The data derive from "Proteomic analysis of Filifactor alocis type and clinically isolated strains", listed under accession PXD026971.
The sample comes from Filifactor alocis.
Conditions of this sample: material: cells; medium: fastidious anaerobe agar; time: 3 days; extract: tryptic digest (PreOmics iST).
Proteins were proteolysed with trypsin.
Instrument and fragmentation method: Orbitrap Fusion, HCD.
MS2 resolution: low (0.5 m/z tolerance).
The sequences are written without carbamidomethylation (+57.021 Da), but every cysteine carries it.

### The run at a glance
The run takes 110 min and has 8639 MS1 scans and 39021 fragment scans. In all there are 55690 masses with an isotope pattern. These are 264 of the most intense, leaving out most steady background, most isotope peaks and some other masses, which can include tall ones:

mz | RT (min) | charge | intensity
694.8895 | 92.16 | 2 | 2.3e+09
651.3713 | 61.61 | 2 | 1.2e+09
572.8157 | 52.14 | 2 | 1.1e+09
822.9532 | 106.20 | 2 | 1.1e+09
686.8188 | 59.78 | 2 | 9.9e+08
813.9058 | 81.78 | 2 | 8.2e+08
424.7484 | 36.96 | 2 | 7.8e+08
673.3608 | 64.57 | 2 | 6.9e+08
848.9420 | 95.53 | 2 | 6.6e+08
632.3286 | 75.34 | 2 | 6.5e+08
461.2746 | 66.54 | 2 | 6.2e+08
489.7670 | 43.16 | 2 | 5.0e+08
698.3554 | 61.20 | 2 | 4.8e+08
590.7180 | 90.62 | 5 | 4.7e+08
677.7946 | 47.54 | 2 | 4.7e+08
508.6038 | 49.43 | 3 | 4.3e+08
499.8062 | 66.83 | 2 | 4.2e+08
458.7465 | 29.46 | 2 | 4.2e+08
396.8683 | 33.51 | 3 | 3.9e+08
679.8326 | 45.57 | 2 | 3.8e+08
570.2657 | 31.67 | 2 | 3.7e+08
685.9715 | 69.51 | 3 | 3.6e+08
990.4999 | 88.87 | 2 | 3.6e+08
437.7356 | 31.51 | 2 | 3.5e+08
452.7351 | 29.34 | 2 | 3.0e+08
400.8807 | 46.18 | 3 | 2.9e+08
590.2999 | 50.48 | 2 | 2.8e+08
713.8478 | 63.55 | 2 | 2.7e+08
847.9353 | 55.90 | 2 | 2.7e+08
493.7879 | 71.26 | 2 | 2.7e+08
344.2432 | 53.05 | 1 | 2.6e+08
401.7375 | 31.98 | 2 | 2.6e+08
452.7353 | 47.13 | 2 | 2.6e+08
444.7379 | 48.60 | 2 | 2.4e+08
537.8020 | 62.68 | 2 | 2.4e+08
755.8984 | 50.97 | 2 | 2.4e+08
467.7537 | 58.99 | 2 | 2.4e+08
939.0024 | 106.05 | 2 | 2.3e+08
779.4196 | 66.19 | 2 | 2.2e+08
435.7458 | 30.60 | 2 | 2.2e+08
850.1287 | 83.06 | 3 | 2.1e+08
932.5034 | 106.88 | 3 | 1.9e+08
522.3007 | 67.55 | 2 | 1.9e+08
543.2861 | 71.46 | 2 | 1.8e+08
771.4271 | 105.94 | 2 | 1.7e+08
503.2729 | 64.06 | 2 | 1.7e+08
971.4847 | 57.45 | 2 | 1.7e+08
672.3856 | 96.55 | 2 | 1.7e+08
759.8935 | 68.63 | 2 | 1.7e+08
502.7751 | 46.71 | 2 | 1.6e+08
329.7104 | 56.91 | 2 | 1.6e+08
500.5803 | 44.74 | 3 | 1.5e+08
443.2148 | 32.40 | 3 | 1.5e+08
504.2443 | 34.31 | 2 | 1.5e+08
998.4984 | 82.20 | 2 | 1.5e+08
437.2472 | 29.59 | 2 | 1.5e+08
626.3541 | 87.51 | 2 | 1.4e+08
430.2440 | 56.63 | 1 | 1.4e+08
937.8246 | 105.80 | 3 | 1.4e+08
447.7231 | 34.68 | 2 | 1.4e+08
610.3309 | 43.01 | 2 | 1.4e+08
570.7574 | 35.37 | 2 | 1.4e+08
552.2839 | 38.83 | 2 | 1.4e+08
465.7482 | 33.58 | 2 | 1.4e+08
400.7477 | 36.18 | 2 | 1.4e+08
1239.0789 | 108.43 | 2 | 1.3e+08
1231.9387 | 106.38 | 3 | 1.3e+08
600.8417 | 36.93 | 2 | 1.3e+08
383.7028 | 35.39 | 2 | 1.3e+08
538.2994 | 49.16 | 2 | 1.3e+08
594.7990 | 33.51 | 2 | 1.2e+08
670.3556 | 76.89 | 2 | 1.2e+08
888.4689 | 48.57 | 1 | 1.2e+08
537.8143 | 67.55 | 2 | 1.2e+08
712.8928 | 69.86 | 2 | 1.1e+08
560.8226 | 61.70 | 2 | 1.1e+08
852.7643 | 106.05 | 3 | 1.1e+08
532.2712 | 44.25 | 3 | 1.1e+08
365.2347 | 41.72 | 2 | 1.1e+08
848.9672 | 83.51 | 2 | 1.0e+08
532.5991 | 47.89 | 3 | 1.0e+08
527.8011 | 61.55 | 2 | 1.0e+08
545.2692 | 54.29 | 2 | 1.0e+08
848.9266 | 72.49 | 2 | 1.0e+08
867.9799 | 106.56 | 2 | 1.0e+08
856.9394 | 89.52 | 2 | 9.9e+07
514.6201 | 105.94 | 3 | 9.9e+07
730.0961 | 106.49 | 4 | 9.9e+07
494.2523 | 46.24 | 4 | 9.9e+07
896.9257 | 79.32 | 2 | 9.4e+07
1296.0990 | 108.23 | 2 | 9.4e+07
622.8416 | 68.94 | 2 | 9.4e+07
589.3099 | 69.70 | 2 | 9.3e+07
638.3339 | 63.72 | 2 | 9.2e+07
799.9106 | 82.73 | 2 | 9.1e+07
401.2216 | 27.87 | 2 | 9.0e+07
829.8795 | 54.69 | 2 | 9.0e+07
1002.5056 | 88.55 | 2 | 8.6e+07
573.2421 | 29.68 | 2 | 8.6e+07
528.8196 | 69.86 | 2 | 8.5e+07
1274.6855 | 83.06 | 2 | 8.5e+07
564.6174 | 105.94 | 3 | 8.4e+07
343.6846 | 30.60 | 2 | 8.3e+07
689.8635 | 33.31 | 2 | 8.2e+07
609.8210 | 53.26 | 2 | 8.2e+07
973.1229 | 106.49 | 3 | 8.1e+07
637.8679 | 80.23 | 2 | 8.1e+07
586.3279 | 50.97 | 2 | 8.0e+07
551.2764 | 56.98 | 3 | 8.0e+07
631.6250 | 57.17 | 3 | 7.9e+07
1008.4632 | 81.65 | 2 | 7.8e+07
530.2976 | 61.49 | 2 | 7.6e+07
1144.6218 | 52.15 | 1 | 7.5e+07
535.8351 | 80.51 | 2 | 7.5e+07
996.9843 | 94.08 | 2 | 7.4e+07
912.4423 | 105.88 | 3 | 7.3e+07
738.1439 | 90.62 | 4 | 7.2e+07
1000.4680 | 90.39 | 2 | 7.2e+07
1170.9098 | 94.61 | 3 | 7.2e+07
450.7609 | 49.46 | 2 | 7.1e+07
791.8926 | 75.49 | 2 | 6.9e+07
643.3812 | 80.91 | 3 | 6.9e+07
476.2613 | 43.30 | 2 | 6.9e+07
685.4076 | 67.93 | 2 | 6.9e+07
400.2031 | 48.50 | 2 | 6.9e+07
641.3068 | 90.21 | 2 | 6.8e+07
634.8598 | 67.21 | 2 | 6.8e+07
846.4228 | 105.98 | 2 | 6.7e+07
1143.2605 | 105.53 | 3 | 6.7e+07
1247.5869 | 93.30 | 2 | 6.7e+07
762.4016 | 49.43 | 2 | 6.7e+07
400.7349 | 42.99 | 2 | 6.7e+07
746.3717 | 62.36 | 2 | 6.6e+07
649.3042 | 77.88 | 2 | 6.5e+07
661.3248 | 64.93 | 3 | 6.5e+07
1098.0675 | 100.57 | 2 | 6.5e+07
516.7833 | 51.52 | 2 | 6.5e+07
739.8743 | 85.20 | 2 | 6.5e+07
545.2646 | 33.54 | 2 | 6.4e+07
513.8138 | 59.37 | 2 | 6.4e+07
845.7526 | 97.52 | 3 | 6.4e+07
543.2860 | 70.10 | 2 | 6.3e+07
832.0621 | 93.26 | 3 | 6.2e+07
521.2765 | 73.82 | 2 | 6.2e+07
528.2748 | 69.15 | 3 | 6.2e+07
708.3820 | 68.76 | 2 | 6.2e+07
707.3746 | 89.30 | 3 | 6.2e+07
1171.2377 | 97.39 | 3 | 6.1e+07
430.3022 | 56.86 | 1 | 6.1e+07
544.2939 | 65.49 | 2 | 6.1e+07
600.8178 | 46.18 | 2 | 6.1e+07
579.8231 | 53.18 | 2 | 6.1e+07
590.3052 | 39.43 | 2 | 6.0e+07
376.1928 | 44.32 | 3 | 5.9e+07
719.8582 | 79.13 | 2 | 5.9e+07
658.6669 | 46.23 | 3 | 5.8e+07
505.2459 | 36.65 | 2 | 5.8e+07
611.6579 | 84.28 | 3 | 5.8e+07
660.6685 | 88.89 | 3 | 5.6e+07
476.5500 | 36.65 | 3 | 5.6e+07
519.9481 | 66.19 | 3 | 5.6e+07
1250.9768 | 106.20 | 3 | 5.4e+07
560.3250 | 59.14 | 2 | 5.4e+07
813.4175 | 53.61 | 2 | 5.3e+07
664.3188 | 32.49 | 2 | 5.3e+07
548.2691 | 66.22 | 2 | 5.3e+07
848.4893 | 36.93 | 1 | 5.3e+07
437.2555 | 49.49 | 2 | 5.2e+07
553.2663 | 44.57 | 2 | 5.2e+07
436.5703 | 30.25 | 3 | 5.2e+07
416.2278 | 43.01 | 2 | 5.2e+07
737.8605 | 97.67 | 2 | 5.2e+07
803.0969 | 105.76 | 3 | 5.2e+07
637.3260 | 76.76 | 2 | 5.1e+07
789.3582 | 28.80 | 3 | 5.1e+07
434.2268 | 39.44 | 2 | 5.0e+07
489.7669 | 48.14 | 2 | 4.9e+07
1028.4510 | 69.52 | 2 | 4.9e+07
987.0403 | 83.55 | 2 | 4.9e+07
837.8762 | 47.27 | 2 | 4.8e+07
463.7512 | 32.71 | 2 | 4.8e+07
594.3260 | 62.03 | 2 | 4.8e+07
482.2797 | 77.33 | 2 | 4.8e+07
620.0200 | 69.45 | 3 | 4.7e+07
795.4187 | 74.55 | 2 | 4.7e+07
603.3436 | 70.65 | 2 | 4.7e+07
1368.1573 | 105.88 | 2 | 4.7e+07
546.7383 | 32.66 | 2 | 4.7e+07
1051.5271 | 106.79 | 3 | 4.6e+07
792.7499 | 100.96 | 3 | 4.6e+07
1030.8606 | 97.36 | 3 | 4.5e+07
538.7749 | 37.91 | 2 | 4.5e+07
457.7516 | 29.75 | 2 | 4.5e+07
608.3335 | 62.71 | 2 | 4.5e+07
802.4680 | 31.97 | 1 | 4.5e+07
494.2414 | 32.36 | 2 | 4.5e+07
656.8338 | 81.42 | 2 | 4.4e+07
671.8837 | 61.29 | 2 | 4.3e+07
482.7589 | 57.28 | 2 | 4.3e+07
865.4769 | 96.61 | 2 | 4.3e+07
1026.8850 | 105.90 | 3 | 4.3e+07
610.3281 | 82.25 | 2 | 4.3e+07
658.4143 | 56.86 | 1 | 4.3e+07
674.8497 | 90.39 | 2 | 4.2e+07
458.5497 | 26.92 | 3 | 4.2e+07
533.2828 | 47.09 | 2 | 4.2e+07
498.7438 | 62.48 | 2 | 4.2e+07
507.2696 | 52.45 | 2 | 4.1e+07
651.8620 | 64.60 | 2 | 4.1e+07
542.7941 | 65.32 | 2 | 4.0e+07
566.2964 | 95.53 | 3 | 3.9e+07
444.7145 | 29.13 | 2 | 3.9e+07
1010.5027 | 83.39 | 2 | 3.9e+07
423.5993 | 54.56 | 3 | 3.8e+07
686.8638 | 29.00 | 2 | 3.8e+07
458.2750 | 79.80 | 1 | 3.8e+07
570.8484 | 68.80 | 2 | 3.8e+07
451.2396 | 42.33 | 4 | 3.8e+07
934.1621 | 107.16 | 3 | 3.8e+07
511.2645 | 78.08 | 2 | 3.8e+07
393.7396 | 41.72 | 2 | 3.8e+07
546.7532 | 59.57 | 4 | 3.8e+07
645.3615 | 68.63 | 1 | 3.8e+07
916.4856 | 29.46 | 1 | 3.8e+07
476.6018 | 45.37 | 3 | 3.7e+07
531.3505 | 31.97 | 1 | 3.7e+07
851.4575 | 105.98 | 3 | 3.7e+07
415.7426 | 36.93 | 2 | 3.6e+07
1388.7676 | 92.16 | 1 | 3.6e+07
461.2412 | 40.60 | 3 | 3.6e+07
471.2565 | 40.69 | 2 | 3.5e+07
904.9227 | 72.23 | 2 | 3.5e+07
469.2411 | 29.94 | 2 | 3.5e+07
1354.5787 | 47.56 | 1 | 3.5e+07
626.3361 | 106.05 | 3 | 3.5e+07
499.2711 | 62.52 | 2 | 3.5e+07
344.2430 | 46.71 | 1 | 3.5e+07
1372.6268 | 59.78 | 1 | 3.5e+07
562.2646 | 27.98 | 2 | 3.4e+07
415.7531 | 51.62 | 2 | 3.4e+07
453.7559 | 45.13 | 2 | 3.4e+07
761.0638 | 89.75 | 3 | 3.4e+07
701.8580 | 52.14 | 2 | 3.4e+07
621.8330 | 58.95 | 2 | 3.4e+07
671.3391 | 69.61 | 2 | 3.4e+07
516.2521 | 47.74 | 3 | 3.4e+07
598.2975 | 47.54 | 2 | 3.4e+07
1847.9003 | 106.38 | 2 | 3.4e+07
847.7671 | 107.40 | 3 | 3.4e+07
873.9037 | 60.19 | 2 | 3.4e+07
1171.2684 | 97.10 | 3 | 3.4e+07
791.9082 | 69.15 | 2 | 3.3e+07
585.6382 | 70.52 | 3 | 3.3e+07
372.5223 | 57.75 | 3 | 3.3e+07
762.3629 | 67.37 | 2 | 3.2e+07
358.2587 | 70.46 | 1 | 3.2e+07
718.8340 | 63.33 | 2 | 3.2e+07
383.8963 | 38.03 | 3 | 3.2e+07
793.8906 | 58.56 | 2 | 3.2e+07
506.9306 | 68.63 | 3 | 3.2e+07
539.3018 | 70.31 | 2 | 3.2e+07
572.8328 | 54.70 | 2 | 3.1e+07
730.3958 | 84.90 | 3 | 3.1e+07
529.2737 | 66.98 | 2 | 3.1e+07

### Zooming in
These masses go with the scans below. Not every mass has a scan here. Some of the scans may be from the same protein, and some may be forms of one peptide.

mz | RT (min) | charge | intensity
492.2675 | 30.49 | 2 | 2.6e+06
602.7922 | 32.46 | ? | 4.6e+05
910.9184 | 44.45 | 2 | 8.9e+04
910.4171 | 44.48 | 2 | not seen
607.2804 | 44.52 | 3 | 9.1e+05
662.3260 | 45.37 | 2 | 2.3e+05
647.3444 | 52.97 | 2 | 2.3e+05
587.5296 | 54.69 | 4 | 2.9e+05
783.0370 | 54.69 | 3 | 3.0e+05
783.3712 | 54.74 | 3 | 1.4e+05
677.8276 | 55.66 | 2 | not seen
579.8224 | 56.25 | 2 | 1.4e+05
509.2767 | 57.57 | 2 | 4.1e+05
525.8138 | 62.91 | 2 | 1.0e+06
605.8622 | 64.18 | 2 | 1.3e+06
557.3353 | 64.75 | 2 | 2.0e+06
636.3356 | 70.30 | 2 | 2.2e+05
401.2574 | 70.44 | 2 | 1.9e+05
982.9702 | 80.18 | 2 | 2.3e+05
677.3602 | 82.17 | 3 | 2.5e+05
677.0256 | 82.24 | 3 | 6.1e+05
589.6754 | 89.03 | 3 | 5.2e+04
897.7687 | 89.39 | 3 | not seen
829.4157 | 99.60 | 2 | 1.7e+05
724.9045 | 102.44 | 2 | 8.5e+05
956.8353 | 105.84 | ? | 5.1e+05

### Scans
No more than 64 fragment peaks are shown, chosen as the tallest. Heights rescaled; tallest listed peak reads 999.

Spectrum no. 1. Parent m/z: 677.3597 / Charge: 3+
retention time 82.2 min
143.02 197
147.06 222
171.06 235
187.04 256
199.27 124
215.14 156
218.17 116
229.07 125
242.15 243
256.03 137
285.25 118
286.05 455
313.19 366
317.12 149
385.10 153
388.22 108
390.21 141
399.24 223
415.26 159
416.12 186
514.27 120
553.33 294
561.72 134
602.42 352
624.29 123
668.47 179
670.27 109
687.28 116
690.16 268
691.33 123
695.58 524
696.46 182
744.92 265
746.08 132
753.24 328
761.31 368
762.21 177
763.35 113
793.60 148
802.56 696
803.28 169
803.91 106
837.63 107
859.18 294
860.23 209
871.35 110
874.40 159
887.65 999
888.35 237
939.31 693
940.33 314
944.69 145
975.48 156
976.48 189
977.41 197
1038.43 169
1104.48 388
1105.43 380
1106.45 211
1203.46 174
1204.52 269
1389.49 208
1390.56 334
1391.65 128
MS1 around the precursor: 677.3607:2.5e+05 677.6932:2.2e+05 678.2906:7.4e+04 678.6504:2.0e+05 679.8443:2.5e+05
Fragment ions: y1 147.06 | y2 218.17 | y4 390.21 | y5 553.33 | y6 690.16 | y7 761.31 | y8 874.40 | y9 975.48 | y10 1104.48 | y11 1203.46 | y11++ 602.42 | y13++ 695.58 | y14++ 744.92 | y15++ 802.56 | y16++ 859.18 | y17++ 887.65 | b2 143.02 | b3 256.03 | b4 313.19 | b14++ 670.27 | b17++ 871.35 | y6 M+1 691.33 | y7 M+1 762.21
Matches:
1) AAIGIDVGEVETIAHYTAAK isolated at M+1: 99%

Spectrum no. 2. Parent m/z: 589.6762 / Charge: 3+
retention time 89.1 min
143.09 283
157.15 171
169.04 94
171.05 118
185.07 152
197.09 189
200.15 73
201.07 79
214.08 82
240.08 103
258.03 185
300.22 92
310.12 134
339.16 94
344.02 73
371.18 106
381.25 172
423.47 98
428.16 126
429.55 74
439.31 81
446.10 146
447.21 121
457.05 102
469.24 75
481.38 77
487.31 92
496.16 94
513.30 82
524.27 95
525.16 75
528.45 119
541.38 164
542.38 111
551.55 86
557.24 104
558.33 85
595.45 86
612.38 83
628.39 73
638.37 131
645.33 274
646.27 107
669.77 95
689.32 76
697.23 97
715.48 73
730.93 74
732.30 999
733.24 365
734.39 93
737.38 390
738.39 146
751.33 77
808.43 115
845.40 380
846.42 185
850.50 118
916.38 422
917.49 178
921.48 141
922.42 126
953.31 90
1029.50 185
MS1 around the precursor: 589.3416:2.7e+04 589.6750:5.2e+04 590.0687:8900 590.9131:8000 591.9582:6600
Fragment ions: y4 446.10 | y6 645.33 | y7 732.30 | y8 845.40 | y8++ 423.47 | y9 916.38 | y10 1029.50 | y13++ 669.77 | b2 171.05 | b3 300.22 | b4 428.16 | b5 541.38 | b6 638.37 | b7 737.38 | b8 850.50 | b9 921.48 | b14++ 689.32 | y3-H2O 371.18 | y5-NH3 557.24 | y6-NH3 628.39 | a2 143.09 | y6 M+1 646.27 | y7 M+1 733.24 | b7 M+1 738.39 | y8 M+1 846.42 | y9 M+1 917.49
Matches:
1) GLEQIPVIAISAQGIEK isolated at M+1: 99%

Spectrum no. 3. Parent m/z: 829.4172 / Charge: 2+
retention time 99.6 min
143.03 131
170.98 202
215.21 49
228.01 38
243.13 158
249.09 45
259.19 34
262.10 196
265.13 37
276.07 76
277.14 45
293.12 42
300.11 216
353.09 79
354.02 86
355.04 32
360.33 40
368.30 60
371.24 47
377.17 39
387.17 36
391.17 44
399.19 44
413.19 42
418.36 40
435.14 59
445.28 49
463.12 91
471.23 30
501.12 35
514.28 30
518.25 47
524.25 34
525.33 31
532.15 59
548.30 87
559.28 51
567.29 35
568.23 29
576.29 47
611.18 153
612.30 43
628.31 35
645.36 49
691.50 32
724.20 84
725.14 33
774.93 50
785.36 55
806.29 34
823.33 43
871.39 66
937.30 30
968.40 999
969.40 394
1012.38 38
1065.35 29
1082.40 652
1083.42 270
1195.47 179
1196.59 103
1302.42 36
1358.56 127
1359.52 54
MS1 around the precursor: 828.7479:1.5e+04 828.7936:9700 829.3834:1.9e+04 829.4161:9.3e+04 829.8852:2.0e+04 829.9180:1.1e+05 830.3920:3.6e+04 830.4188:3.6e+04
Fragment ions: y2 262.10 | y3 377.17 | y4 524.25 | y5 611.18 | y6 724.20 | y7 871.39 | y8 968.40 | y9 1082.40 | y10 1195.47 | y11 1358.56 | b2 170.98 | b3 300.11 | b4 463.12 | b5 576.29 | y9-NH3 1065.35 | a2 143.03 | a4 435.14 | a5 548.30 | y5 M+1 612.30 | y6 M+1 725.14 | y8 M+1 969.40 | y9 M+1 1083.42 | y10 M+1 1196.59 | y11 M+1 1359.52
Matches:
1) GIEYLNPFLSFDSR: 99%

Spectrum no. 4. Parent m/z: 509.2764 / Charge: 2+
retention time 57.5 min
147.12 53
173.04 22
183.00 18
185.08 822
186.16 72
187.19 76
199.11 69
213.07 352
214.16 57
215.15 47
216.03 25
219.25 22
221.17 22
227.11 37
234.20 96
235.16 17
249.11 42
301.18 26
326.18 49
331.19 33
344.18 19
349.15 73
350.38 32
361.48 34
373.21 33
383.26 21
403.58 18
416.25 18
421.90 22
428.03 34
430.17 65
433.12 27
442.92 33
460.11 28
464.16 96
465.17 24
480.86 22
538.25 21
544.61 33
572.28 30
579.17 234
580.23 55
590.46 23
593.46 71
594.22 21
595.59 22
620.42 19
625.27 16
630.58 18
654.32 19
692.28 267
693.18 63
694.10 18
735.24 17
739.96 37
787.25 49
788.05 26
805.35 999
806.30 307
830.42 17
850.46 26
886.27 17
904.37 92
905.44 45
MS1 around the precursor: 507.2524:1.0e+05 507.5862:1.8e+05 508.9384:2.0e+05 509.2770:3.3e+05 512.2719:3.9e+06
Fragment ions: y1 147.12 | y2 234.20 | y3 349.15 | y4 464.16 | y5 579.17 | y6 692.28 | y7 805.35 | y8 904.37 | b2 213.07 | b3 326.18 | y3-H2O 331.19 | y7-H2O 787.25 | a2 185.08 | y4 M+1 465.17 | y5 M+1 580.23 | y6 M+1 693.18 | y7 M+1 806.30 | y8 M+1 905.44
Matches:
1) LVLLDDDSK: 99%

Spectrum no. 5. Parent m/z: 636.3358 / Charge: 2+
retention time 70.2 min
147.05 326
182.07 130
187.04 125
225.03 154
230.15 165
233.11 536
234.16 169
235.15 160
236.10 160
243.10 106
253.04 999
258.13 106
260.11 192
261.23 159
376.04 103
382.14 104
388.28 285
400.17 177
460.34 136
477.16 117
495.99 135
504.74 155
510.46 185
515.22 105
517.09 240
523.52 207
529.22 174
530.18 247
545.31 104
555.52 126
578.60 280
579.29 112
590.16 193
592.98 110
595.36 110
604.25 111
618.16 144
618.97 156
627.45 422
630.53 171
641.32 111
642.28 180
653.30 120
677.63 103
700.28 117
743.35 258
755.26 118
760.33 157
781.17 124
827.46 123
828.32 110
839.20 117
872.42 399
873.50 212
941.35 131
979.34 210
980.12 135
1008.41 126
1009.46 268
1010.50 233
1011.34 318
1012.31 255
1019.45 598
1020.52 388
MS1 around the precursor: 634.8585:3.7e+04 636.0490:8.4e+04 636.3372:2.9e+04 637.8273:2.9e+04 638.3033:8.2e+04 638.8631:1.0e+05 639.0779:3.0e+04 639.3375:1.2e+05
Fragment ions: y1 147.05 | y2 260.11 | y4 388.28 | y5 517.09 | y7 743.35 | y8 872.42 | y9 1019.45 | y9++ 510.46 | b2 253.04 | b3 400.17 | b4 529.22 | b5 642.28 | b6 755.26 | b8 941.35 | y2-NH3 243.10 | b3-H2O 382.14 | a2 225.03 | precursor-H2O++ 627.45 | y8 M+1 873.50 | y9 M+1 1020.52
Matches:
1) DHFEILEGALK: 99%

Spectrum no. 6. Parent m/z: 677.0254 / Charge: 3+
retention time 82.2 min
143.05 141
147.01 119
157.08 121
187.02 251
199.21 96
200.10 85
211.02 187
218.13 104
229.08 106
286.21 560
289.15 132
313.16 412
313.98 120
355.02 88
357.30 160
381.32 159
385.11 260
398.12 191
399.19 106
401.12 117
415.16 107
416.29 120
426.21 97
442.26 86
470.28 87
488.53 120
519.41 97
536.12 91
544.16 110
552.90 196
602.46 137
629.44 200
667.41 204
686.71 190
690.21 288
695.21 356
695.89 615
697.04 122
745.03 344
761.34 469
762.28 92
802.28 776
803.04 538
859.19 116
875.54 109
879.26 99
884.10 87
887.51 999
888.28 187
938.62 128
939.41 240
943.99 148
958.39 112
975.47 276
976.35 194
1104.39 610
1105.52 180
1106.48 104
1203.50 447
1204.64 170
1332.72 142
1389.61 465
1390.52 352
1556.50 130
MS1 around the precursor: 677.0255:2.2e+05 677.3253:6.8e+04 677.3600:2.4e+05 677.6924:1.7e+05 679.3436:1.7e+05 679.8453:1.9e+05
Fragment ions: y1 147.01 | y2 218.13 | y3 289.15 | y6 690.21 | y7 761.34 | y7++ 381.32 | y9 975.47 | y10 1104.39 | y10++ 552.90 | y11 1203.50 | y11++ 602.46 | y12 1332.72 | y13 1389.61 | y13++ 695.21 | y14++ 745.03 | y15++ 802.28 | y16++ 859.19 | y17++ 887.51 | y18++ 943.99 | b2 143.05 | b4 313.16 | b5 426.21 | y5-NH3 536.12 | y9-NH3 958.39 | y7 M+1 762.28 | y9 M+1 976.35 | y10 M+1 1105.52 | y11 M+1 1204.64 | y13 M+1 1390.52
Matches:
1) AAIGIDVGEVETIAHYTAAK: 99%

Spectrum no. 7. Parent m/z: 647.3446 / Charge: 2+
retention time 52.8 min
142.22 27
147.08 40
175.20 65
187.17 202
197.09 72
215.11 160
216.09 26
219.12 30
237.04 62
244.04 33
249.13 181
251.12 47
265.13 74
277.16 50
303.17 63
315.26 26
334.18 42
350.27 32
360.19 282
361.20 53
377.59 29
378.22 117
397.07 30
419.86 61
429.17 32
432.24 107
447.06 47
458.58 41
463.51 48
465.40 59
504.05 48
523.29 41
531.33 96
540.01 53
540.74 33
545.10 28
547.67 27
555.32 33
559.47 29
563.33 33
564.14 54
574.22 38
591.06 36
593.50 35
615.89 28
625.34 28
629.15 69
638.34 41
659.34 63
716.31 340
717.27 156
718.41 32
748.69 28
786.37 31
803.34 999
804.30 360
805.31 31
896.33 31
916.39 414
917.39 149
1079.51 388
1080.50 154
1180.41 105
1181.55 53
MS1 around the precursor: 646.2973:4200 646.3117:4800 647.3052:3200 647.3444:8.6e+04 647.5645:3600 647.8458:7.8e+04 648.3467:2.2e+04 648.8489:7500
Fragment ions: y1 175.20 | y2 303.17 | y3 432.24 | y5 659.34 | y6 716.31 | y7 803.34 | y8 916.39 | y9 1079.51 | y10 1180.41 | b2 215.11 | b3 378.22 | y7-NH3 786.37 | y9-H2O++ 531.33 | b2-H2O 197.09 | b3-H2O 360.19 | a2 187.17 | a3 350.27 | precursor-H2O++ 638.34 | b3-H2O M+1 361.20 | y6 M+1 717.27 | y7 M+1 804.30 | y8 M+1 917.39 | y9 M+1 1080.50 | y10 M+1 1181.55
Matches:
1) ITYLSGNIEQR: 99%

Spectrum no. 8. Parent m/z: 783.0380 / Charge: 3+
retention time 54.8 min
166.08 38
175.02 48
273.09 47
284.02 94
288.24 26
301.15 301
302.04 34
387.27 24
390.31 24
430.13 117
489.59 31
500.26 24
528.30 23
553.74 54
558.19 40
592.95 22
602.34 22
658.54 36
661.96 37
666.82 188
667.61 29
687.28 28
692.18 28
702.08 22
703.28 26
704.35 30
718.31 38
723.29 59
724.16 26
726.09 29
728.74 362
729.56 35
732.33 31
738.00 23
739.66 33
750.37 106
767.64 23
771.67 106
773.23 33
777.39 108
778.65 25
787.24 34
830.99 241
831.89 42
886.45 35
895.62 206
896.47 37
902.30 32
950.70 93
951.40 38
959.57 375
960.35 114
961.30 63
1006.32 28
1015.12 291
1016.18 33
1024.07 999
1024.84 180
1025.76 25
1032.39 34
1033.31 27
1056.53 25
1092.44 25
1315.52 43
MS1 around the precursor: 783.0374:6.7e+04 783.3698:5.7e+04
Fragment ions: y1 175.02 | y10++ 666.82 | y13++ 830.99 | y14++ 895.62 | y15++ 959.57 | y16++ 1024.07 | y17++ 1092.44 | y17+++ 728.74 | b2 301.15 | b3 430.13 | b4 558.19 | b5 687.28 | b7 902.30 | y4-H2O 528.30 | y15-H2O++ 950.70 | a2 273.09 | b2-NH3 or y6+++ 284.02 | y16-H2O++ or b8 1015.12 | precursor-H2O+++ 777.39
Matches:
1) YHEQESQIPEEQFRELER: 99%

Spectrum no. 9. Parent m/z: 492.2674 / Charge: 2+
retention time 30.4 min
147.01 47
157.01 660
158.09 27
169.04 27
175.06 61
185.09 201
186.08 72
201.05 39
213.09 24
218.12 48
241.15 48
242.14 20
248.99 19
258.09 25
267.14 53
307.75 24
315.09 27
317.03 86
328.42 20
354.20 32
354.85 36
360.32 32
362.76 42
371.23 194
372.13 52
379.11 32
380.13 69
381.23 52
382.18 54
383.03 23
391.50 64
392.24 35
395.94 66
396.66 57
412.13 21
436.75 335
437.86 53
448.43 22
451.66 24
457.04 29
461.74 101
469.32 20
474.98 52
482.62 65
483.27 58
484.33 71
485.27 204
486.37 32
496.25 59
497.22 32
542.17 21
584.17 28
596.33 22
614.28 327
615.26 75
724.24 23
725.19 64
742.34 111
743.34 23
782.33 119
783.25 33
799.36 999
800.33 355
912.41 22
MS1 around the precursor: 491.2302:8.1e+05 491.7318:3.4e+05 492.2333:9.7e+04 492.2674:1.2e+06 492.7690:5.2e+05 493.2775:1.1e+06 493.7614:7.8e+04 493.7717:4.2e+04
Fragment ions: y1 175.06 | y3 371.23 | y4 485.27 | y5 614.28 | y6 742.34 | y7 799.36 | y8 912.41 | b2 185.09 | b3 242.14 | y3-NH3 354.20 | y6-H2O 724.24 | y7-NH3 782.33 | a2 157.01 | y3 M+1 372.13 | y4 M+1 486.37 | y5 M+1 615.26 | y6 M+1 743.34 | y7-NH3 M+1 783.25 | y7 M+1 800.33
Matches:
1) ALGQENPVR: 99%

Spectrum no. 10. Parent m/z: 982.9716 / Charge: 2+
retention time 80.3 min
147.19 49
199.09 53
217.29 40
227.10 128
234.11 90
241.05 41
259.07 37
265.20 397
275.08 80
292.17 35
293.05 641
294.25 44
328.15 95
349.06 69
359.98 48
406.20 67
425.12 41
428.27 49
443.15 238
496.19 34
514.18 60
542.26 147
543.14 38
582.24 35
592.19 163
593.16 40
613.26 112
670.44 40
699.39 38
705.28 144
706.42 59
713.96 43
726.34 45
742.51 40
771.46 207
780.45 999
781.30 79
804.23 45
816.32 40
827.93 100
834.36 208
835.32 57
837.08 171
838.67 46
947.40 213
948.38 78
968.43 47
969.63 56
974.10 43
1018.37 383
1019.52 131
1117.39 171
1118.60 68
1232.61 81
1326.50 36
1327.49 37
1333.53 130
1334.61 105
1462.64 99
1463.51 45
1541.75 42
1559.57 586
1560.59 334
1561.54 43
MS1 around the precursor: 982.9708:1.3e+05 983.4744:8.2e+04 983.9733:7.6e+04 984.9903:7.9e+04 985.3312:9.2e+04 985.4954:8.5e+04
Fragment ions: y1 147.19 | y2 234.11 | y3 349.06 | y6 592.19 | y7 705.28 | y8 834.36 | y11 1117.39 | y12 1232.61 | y13 1333.53 | y14 1462.64 | y15 1559.57 | y15++ 780.45 | y16++ 837.08 | b2 293.05 | b3 406.20 | y8-H2O 816.32 | y15-H2O 1541.75 | y15-H2O++ 771.46 | y16-H2O++ 827.93 | b2-H2O 275.08 | a2 265.20 | b8 or y9 947.40 | y10 or b9 1018.37 | precursor-H2O++ 974.10 | y6 M+1 593.16 | y7 M+1 706.42 | y8 M+1 835.32 | y13 M+1 1334.61 | y14 M+1 1463.51 | y15 M+1 1560.59
Matches:
1) EYIPETDVAIELGGEDSK: 99%

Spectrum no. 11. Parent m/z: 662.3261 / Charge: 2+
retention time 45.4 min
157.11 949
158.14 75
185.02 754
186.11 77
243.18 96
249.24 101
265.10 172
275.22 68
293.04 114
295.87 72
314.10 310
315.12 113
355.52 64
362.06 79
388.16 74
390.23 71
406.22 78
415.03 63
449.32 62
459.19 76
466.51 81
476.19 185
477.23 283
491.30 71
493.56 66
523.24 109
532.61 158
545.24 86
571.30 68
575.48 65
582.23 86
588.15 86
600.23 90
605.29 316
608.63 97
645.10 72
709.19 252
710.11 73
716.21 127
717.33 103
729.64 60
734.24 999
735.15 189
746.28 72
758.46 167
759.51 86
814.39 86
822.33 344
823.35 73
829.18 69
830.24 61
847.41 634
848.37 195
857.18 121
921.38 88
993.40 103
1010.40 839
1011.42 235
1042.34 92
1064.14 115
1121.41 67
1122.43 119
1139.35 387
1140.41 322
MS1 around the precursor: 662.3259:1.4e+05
Fragment ions: y3 362.06 | y4 476.19 | y5 605.29 | y6 734.24 | y7 847.41 | y8 1010.40 | y9 1139.35 | b2 185.02 | b3 314.10 | b4 477.23 | b7 848.37 | y5-NH3 588.15 | y6-H2O 716.21 | y8-NH3 993.40 | y9-H2O 1121.41 | y9-NH3 1122.43 | a2 157.11 | a4 449.32 | y6 M+1 735.15 | y8 M+1 1011.42 | y9 M+1 1140.41
Matches:
1) ALEYIEENNTK: 99%

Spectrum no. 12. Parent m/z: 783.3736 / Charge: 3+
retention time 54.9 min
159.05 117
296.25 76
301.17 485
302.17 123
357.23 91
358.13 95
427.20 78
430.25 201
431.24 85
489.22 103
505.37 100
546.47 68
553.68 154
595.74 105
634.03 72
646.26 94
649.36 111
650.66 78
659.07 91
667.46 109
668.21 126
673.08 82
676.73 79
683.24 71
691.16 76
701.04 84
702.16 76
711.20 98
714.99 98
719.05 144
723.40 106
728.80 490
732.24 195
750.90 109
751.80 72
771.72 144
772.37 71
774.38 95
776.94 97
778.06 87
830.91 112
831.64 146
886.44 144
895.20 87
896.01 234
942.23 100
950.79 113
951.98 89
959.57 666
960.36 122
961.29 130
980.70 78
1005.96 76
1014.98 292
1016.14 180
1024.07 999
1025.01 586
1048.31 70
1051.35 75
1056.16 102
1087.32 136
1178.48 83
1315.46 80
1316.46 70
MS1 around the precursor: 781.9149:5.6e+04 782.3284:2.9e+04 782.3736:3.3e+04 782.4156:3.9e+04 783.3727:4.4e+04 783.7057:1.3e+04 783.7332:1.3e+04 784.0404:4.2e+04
Fragment ions: y4 546.47 | y7++ 489.22 | y11++ 723.40 | y13++ 830.91 | y15++ 959.57 | y16++ 1024.07 | y16+++ 683.24 | y17+++ 728.80 | b2 301.17 | b3 430.25 | b6 774.38 | b17++ 1087.32
Matches:
1) YHEQESQIPEEQFRELER isolated at M+1: 99%

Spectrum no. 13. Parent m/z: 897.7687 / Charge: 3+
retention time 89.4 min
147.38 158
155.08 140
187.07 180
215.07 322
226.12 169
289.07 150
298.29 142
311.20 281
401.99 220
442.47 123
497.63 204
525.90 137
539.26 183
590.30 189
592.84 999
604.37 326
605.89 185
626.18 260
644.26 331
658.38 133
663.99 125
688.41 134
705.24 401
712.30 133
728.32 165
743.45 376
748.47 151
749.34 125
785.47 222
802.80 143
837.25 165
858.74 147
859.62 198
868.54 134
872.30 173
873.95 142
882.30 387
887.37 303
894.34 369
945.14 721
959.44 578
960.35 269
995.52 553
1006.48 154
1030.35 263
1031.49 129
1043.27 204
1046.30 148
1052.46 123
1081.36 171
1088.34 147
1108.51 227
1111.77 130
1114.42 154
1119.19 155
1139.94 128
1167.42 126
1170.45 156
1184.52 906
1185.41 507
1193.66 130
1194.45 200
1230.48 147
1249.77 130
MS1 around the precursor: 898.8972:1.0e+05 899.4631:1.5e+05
Fragment ions: y2 289.07 | y3 401.99 | y5 644.26 | y6 743.45 | y7 872.30 | y8 959.44 | y9 1030.35 | y11 1184.52 | y11++ 592.84 | y16++ 894.34 | y17++ 945.14 | y19++ 1052.46 | b10 1114.42 | b14++ 802.80 | b20++ 1081.36 | y5-H2O 626.18 | y11-NH3 1167.42 | b8-NH3 887.37 | y8 M+1 960.35 | y9 M+1 1031.49 | y11 M+1 1185.41
Matches:
1) DYPNVTITPIDYDPGASEVNQINR: 99%

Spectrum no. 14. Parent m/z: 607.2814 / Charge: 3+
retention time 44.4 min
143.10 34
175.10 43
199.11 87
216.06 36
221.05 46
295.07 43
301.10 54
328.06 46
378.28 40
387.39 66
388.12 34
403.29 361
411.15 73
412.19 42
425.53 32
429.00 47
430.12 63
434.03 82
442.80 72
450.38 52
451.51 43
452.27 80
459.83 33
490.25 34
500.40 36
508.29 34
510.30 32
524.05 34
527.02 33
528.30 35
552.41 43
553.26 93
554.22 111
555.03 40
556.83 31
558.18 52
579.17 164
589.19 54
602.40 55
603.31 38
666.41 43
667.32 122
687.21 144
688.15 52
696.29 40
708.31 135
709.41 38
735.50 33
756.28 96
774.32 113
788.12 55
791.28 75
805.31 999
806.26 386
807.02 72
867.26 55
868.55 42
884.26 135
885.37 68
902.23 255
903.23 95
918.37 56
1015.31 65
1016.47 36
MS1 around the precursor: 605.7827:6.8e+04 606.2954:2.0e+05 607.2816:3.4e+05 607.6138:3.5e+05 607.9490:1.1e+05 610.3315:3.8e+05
Compared with scan 8, the neutral mass is about 527.27 Da lighter. Recurring here: scan 8's b2, b3, b4, b5, b7 and y1. Shifted by that mass, divided by the ion's charge: that scan's y10++ to 403.29 (y6++ here), y17+++ to 553.26 (y13+++ here).
Fragment ions: y1 175.10 | y4 579.17 | y5 708.31 | y6 805.31 | y6++ 403.29 | y7 918.37 | y7++ 459.83 | y13+++ 553.26 | b2 301.10 | b3 430.12 | b4 558.18 | b5 687.21 | b6 774.32 | b7 902.23 | b8 1015.31 | b8++ 508.29 | b9++ 556.83 | b6-H2O 756.28 | b7-H2O 884.26 | b5 M+1 688.15 | y5 M+1 709.41 | y6 M+1 806.26 | b7-H2O M+1 885.37 | b7 M+1 903.23 | b8 M+1 1016.47
Matches:
1) YHEQESQIPEEQFR: 99%

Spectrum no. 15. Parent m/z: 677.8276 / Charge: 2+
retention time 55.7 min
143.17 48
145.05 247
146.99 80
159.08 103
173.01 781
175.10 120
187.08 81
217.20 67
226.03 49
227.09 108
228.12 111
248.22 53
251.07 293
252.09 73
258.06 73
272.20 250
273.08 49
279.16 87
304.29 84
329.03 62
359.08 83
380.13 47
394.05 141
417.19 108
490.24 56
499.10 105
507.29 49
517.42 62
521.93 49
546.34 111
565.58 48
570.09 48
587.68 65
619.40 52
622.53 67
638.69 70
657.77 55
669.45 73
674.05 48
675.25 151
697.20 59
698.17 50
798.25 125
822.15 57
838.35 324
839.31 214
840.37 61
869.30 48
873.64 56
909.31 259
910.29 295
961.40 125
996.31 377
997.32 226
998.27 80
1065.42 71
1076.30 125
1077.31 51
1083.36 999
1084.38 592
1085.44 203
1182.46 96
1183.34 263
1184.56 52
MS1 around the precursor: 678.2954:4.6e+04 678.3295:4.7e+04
Fragment ions: y1 175.10 | y2 304.29 | y3 417.19 | y4 546.34 | y5 675.25 | y6 838.35 | y7 909.31 | y8 996.31 | y9 1083.36 | y10 1182.46 | b2 173.01 | b3 272.20 | b4 359.08 | y9-H2O 1065.42 | a2 145.05 | b6-H2O or y8++ 499.10 | y6 M+1 839.31 | y8 M+1 997.32 | y9 M+1 1084.38
Matches:
1) TAVSSAYEELER: 99%

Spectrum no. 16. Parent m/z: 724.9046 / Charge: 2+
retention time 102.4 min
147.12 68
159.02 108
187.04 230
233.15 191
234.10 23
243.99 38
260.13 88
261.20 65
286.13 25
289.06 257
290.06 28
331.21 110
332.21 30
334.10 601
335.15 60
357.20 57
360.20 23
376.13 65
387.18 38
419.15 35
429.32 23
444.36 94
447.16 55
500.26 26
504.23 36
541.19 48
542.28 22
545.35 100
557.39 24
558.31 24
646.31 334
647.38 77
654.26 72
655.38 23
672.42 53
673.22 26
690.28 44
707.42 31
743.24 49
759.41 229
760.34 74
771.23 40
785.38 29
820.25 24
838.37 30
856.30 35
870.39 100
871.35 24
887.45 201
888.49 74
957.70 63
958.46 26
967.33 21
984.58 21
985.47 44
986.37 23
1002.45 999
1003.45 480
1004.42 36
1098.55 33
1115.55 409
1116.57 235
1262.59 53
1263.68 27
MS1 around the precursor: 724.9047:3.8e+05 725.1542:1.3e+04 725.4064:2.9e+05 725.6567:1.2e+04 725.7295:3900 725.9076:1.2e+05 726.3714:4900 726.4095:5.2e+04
Fragment ions: y1 147.12 | y2 260.13 | y3 331.21 | y5 545.35 | y6 646.31 | y7 759.41 | y8 887.45 | y9 1002.45 | y10 1115.55 | y10++ 558.31 | y11 1262.59 | b2 187.04 | b3 334.10 | b4 447.16 | b6 690.28 | y8-NH3 870.39 | y9-H2O 984.58 | y9-NH3 985.47 | y10-NH3 1098.55 | b7-H2O 785.38 | a2 159.02 | a4 419.15 | y4 or y8++ 444.36 | y6 M+1 647.38 | y7 M+1 760.34 | y8-NH3 M+1 871.35 | y8 M+1 888.49 | y9-NH3 M+1 986.37 | y9 M+1 1003.45 | y10 M+1 1116.57 | y11 M+1 1263.68
Matches:
1) DAFIDQITTLALK: 99%

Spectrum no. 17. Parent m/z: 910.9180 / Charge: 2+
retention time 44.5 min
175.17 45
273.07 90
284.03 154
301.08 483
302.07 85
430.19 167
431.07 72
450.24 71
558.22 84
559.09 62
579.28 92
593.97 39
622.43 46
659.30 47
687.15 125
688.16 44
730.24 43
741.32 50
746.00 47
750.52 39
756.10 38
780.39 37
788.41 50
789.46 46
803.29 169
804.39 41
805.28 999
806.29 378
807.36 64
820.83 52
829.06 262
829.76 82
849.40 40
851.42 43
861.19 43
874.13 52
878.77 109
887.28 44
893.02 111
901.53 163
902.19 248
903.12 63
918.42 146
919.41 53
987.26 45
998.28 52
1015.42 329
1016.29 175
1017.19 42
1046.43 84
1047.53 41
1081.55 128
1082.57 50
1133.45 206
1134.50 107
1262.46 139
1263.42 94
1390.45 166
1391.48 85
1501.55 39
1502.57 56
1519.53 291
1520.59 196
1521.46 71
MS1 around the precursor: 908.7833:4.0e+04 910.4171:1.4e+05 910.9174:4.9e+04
Fragment ions: y1 175.17 | y3 450.24 | y4 579.28 | y6 805.28 | y7 918.42 | y8 1046.43 | y9 1133.45 | y10 1262.46 | y11 1390.45 | y12 1519.53 | y13++ 829.06 | b2 301.08 | b3 430.19 | b4 558.22 | b5 687.15 | b7 902.19 | b8 1015.42 | y6-NH3 788.41 | y12-H2O 1501.55 | y12-NH3 1502.57 | b2-NH3 284.03 | b6-H2O 756.10 | b8-NH3 998.28 | a2 273.07 | a5 659.30 | a8 987.26 | precursor-H2O++ 901.53 | b5 M+1 688.16 | y6 M+1 806.29 | b7 M+1 903.12 | y7 M+1 919.41 | b8 M+1 1016.29 | y8 M+1 1047.53 | y9 M+1 1134.50 | y10 M+1 1263.42 | y11 M+1 1391.48 | y12 M+1 1520.59
Matches:
1) YHEQESQIPEEQFR isolated at M+1: 99%

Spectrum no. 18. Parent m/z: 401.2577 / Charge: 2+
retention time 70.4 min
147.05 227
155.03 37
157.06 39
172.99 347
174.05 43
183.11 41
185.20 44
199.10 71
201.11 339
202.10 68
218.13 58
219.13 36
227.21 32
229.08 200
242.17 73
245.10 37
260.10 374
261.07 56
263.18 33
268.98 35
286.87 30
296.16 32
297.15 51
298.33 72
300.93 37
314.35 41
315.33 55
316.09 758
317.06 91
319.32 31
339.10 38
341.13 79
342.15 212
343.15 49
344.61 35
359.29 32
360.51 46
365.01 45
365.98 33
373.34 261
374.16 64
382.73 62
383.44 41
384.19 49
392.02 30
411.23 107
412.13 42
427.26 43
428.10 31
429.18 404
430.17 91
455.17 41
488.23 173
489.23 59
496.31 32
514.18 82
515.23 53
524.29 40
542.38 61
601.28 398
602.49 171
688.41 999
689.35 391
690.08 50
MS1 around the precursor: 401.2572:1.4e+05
Fragment ions: y1 147.05 | y2 260.10 | y3 373.34 | y4 488.23 | y5 601.28 | y6 688.41 | b2 201.11 | b4 429.18 | y2-H2O 242.17 | b2-H2O 183.11 | b3-H2O 296.16 | b4-H2O 411.23 | b5-H2O 524.29 | a2 172.99 | y3 M+1 374.16 | b4-H2O M+1 412.13 | b4 M+1 430.17 | y4 M+1 489.23 | y6 M+1 689.35
Matches:
1) ISLDLLK: 99%

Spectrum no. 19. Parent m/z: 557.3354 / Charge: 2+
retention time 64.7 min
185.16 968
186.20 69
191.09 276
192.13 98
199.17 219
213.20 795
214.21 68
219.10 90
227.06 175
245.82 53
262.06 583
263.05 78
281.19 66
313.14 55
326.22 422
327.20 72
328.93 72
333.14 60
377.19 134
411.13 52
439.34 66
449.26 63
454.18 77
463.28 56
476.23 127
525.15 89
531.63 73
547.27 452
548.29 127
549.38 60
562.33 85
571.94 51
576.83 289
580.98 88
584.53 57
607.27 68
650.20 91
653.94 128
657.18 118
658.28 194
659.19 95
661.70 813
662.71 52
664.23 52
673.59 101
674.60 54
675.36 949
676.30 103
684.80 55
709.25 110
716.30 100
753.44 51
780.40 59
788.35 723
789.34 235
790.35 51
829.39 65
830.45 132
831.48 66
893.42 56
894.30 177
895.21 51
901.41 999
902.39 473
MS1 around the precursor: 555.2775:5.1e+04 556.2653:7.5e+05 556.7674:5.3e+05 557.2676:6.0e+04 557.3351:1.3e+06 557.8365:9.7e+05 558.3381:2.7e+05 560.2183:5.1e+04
Fragment ions: y2 262.06 | y3 377.19 | y4 476.23 | y5 547.27 | y6 675.36 | y7 788.35 | y8 901.41 | b2 213.20 | b3 326.22 | b4 439.34 | y6-NH3 658.28 | a2 185.16 | y6-NH3 M+1 659.19 | y6 M+1 676.30 | y7 M+1 789.34 | y8 M+1 902.39
Matches:
1) VILLQAVDSR: 99%

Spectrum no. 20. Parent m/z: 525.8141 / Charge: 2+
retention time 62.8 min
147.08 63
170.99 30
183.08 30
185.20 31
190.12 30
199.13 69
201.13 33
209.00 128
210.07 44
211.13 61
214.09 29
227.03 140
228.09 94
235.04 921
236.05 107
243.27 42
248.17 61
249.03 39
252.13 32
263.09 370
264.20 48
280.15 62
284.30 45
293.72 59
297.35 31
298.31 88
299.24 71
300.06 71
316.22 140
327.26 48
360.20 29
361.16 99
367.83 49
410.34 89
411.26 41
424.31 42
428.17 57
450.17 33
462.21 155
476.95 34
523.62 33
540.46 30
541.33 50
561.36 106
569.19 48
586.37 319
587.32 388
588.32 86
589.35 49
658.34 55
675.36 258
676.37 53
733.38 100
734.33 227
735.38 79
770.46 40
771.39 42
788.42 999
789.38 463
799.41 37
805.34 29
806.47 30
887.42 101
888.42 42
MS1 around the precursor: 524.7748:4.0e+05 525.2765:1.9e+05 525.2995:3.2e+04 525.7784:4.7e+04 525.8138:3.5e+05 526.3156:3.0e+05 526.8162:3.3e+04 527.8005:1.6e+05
Fragment ions: y1 147.08 | y2 248.17 | y3 361.16 | y4 462.21 | y5 561.36 | y6 675.36 | y7 788.42 | b2 263.09 | y6-NH3 658.34 | y7-H2O 770.46 | y7-NH3 771.39 | a2 235.04 | y8 or b8-NH3 887.42 | y6 M+1 676.37 | y7 M+1 789.38
Matches:
1) YVLNVTLTK: 99%

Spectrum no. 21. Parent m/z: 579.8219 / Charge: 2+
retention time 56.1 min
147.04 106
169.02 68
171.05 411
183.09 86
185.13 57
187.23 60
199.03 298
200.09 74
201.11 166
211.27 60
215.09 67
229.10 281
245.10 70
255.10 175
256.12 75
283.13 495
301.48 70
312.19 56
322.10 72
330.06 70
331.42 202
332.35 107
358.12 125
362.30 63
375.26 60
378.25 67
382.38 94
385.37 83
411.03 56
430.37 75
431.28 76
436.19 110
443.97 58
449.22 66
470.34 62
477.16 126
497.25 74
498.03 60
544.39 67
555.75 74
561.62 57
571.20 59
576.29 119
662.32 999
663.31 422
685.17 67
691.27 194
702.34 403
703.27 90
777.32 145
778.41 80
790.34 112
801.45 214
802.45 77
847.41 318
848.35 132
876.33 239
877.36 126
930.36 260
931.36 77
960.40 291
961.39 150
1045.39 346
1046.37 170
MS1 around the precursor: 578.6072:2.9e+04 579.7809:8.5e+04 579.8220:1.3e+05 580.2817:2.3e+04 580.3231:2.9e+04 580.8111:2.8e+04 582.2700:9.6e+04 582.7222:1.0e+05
Fragment ions: y1 147.04 | y7 702.34 | y8 801.45 | y9 930.36 | y10 1045.39 | b2 229.10 | b3 358.12 | a2 201.11 | a3 330.06 | y7 M+1 703.27 | y8 M+1 802.45 | y9 M+1 931.36 | y10 M+1 1046.37
Matches:
1) IDEVSNLGAIK: 95%

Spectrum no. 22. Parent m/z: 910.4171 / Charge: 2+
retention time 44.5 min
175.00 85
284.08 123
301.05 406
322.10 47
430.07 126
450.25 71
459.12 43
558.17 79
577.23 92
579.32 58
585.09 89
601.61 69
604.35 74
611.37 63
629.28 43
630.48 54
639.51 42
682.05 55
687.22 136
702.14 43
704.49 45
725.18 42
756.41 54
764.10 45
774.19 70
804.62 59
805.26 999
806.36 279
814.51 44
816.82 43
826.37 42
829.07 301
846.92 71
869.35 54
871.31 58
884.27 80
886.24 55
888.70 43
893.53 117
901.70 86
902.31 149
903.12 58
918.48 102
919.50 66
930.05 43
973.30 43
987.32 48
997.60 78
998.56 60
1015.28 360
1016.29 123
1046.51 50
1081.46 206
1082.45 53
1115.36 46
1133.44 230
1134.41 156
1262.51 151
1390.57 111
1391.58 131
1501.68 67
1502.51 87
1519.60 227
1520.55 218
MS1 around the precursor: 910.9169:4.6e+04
The same neutral mass as scan 14, at another charge and at about the same time. The peaks in common include that scan's b5, b6, b7, b8, y1, y4, y6 and y7.
Fragment ions: y1 175.00 | y2 322.10 | y3 450.25 | y4 579.32 | y6 805.26 | y7 918.48 | y8 1046.51 | y9 1133.44 | y10 1262.51 | y11 1390.57 | y12 1519.60 | y13++ 829.07 | b2 301.05 | b3 430.07 | b4 558.17 | b5 687.22 | b6 774.19 | b7 902.31 | b8 1015.28 | y9-H2O 1115.36 | y12-H2O 1501.68 | y12-NH3 1502.51 | b7-H2O 884.27 | a8 987.32 | y6 M+1 806.36 | b7 M+1 903.12 | y7 M+1 919.50 | b8 M+1 1016.29 | y9 M+1 1134.41 | y12 M+1 1520.55
Matches:
1) YHEQESQIPEEQFR: 99%

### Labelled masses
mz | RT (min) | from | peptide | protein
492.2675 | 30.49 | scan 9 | ALGQENPVR | secA
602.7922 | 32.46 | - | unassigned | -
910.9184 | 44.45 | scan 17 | YHEQESQIPEEQFR isolated at M+1 | secA
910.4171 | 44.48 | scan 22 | YHEQESQIPEEQFR | secA
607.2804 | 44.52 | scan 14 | YHEQESQIPEEQFR | secA
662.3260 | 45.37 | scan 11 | ALEYIEENNTK | CoA-substrate-specific enzyme activase (D6GSV6)
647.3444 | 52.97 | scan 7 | ITYLSGNIEQR | CoA-substrate-specific enzyme activase (D6GSV6)
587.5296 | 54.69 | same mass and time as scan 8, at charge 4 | YHEQESQIPEEQFRELER | secA
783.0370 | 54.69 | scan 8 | YHEQESQIPEEQFRELER | secA
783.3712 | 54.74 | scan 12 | YHEQESQIPEEQFRELER isolated at M+1 | secA
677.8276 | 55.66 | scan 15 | TAVSSAYEELER | CoA-substrate-specific enzyme activase (D6GSV6)
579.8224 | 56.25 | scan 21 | IDEVSNLGAIK | CoA-substrate-specific enzyme activase (D6GSV6)
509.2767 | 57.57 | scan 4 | LVLLDDDSK | CoA-substrate-specific enzyme activase (D6GSV6)
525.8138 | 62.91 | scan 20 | YVLNVTLTK | secA
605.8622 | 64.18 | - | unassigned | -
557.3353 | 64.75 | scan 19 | VILLQAVDSR | secA
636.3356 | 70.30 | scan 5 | DHFEILEGALK | CoA-substrate-specific enzyme activase (D6GSV6)
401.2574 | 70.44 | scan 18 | ISLDLLK | CoA-substrate-specific enzyme activase (D6GSV6)
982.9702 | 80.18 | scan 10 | EYIPETDVAIELGGEDSK | CoA-substrate-specific enzyme activase (D6GSV6)
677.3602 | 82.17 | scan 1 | AAIGIDVGEVETIAHYTAAK isolated at M+1 | CoA-substrate-specific enzyme activase (D6GSV6)
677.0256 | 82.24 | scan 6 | AAIGIDVGEVETIAHYTAAK | CoA-substrate-specific enzyme activase (D6GSV6)
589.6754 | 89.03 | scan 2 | GLEQIPVIAISAQGIEK isolated at M+1 | CoA-substrate-specific enzyme activase (D6GSV6)
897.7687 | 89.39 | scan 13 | DYPNVTITPIDYDPGASEVNQINR | CoA-substrate-specific enzyme activase (D6GSV6)
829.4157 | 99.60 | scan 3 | GIEYLNPFLSFDSR | CoA-substrate-specific enzyme activase (D6GSV6)
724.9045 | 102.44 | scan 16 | DAFIDQITTLALK | secA
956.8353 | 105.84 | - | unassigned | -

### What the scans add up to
- Scans 1, 2, 3, 4, 5, 6, 7, 10, 11, 13, 15, 18 and 21: 12 peptides of CoA-substrate-specific enzyme activase (HMPREF0389_01193, D6GSV6). These scans cover residues 90-118, 331-339, 388-407, 781-794, 817-828, 840-850, 957-967, 1015-1025, 1106-1122, 1128-1134 and 1364-1387 of its 1402 residues.
- Scans 8, 9, 12, 14, 16, 17, 19, 20 and 22: 6 peptides of Protein translocase subunit SecA (secA, E8RK69). These scans cover residues 737-749, 751-778, 797-805 and 829-837 of its 914 residues.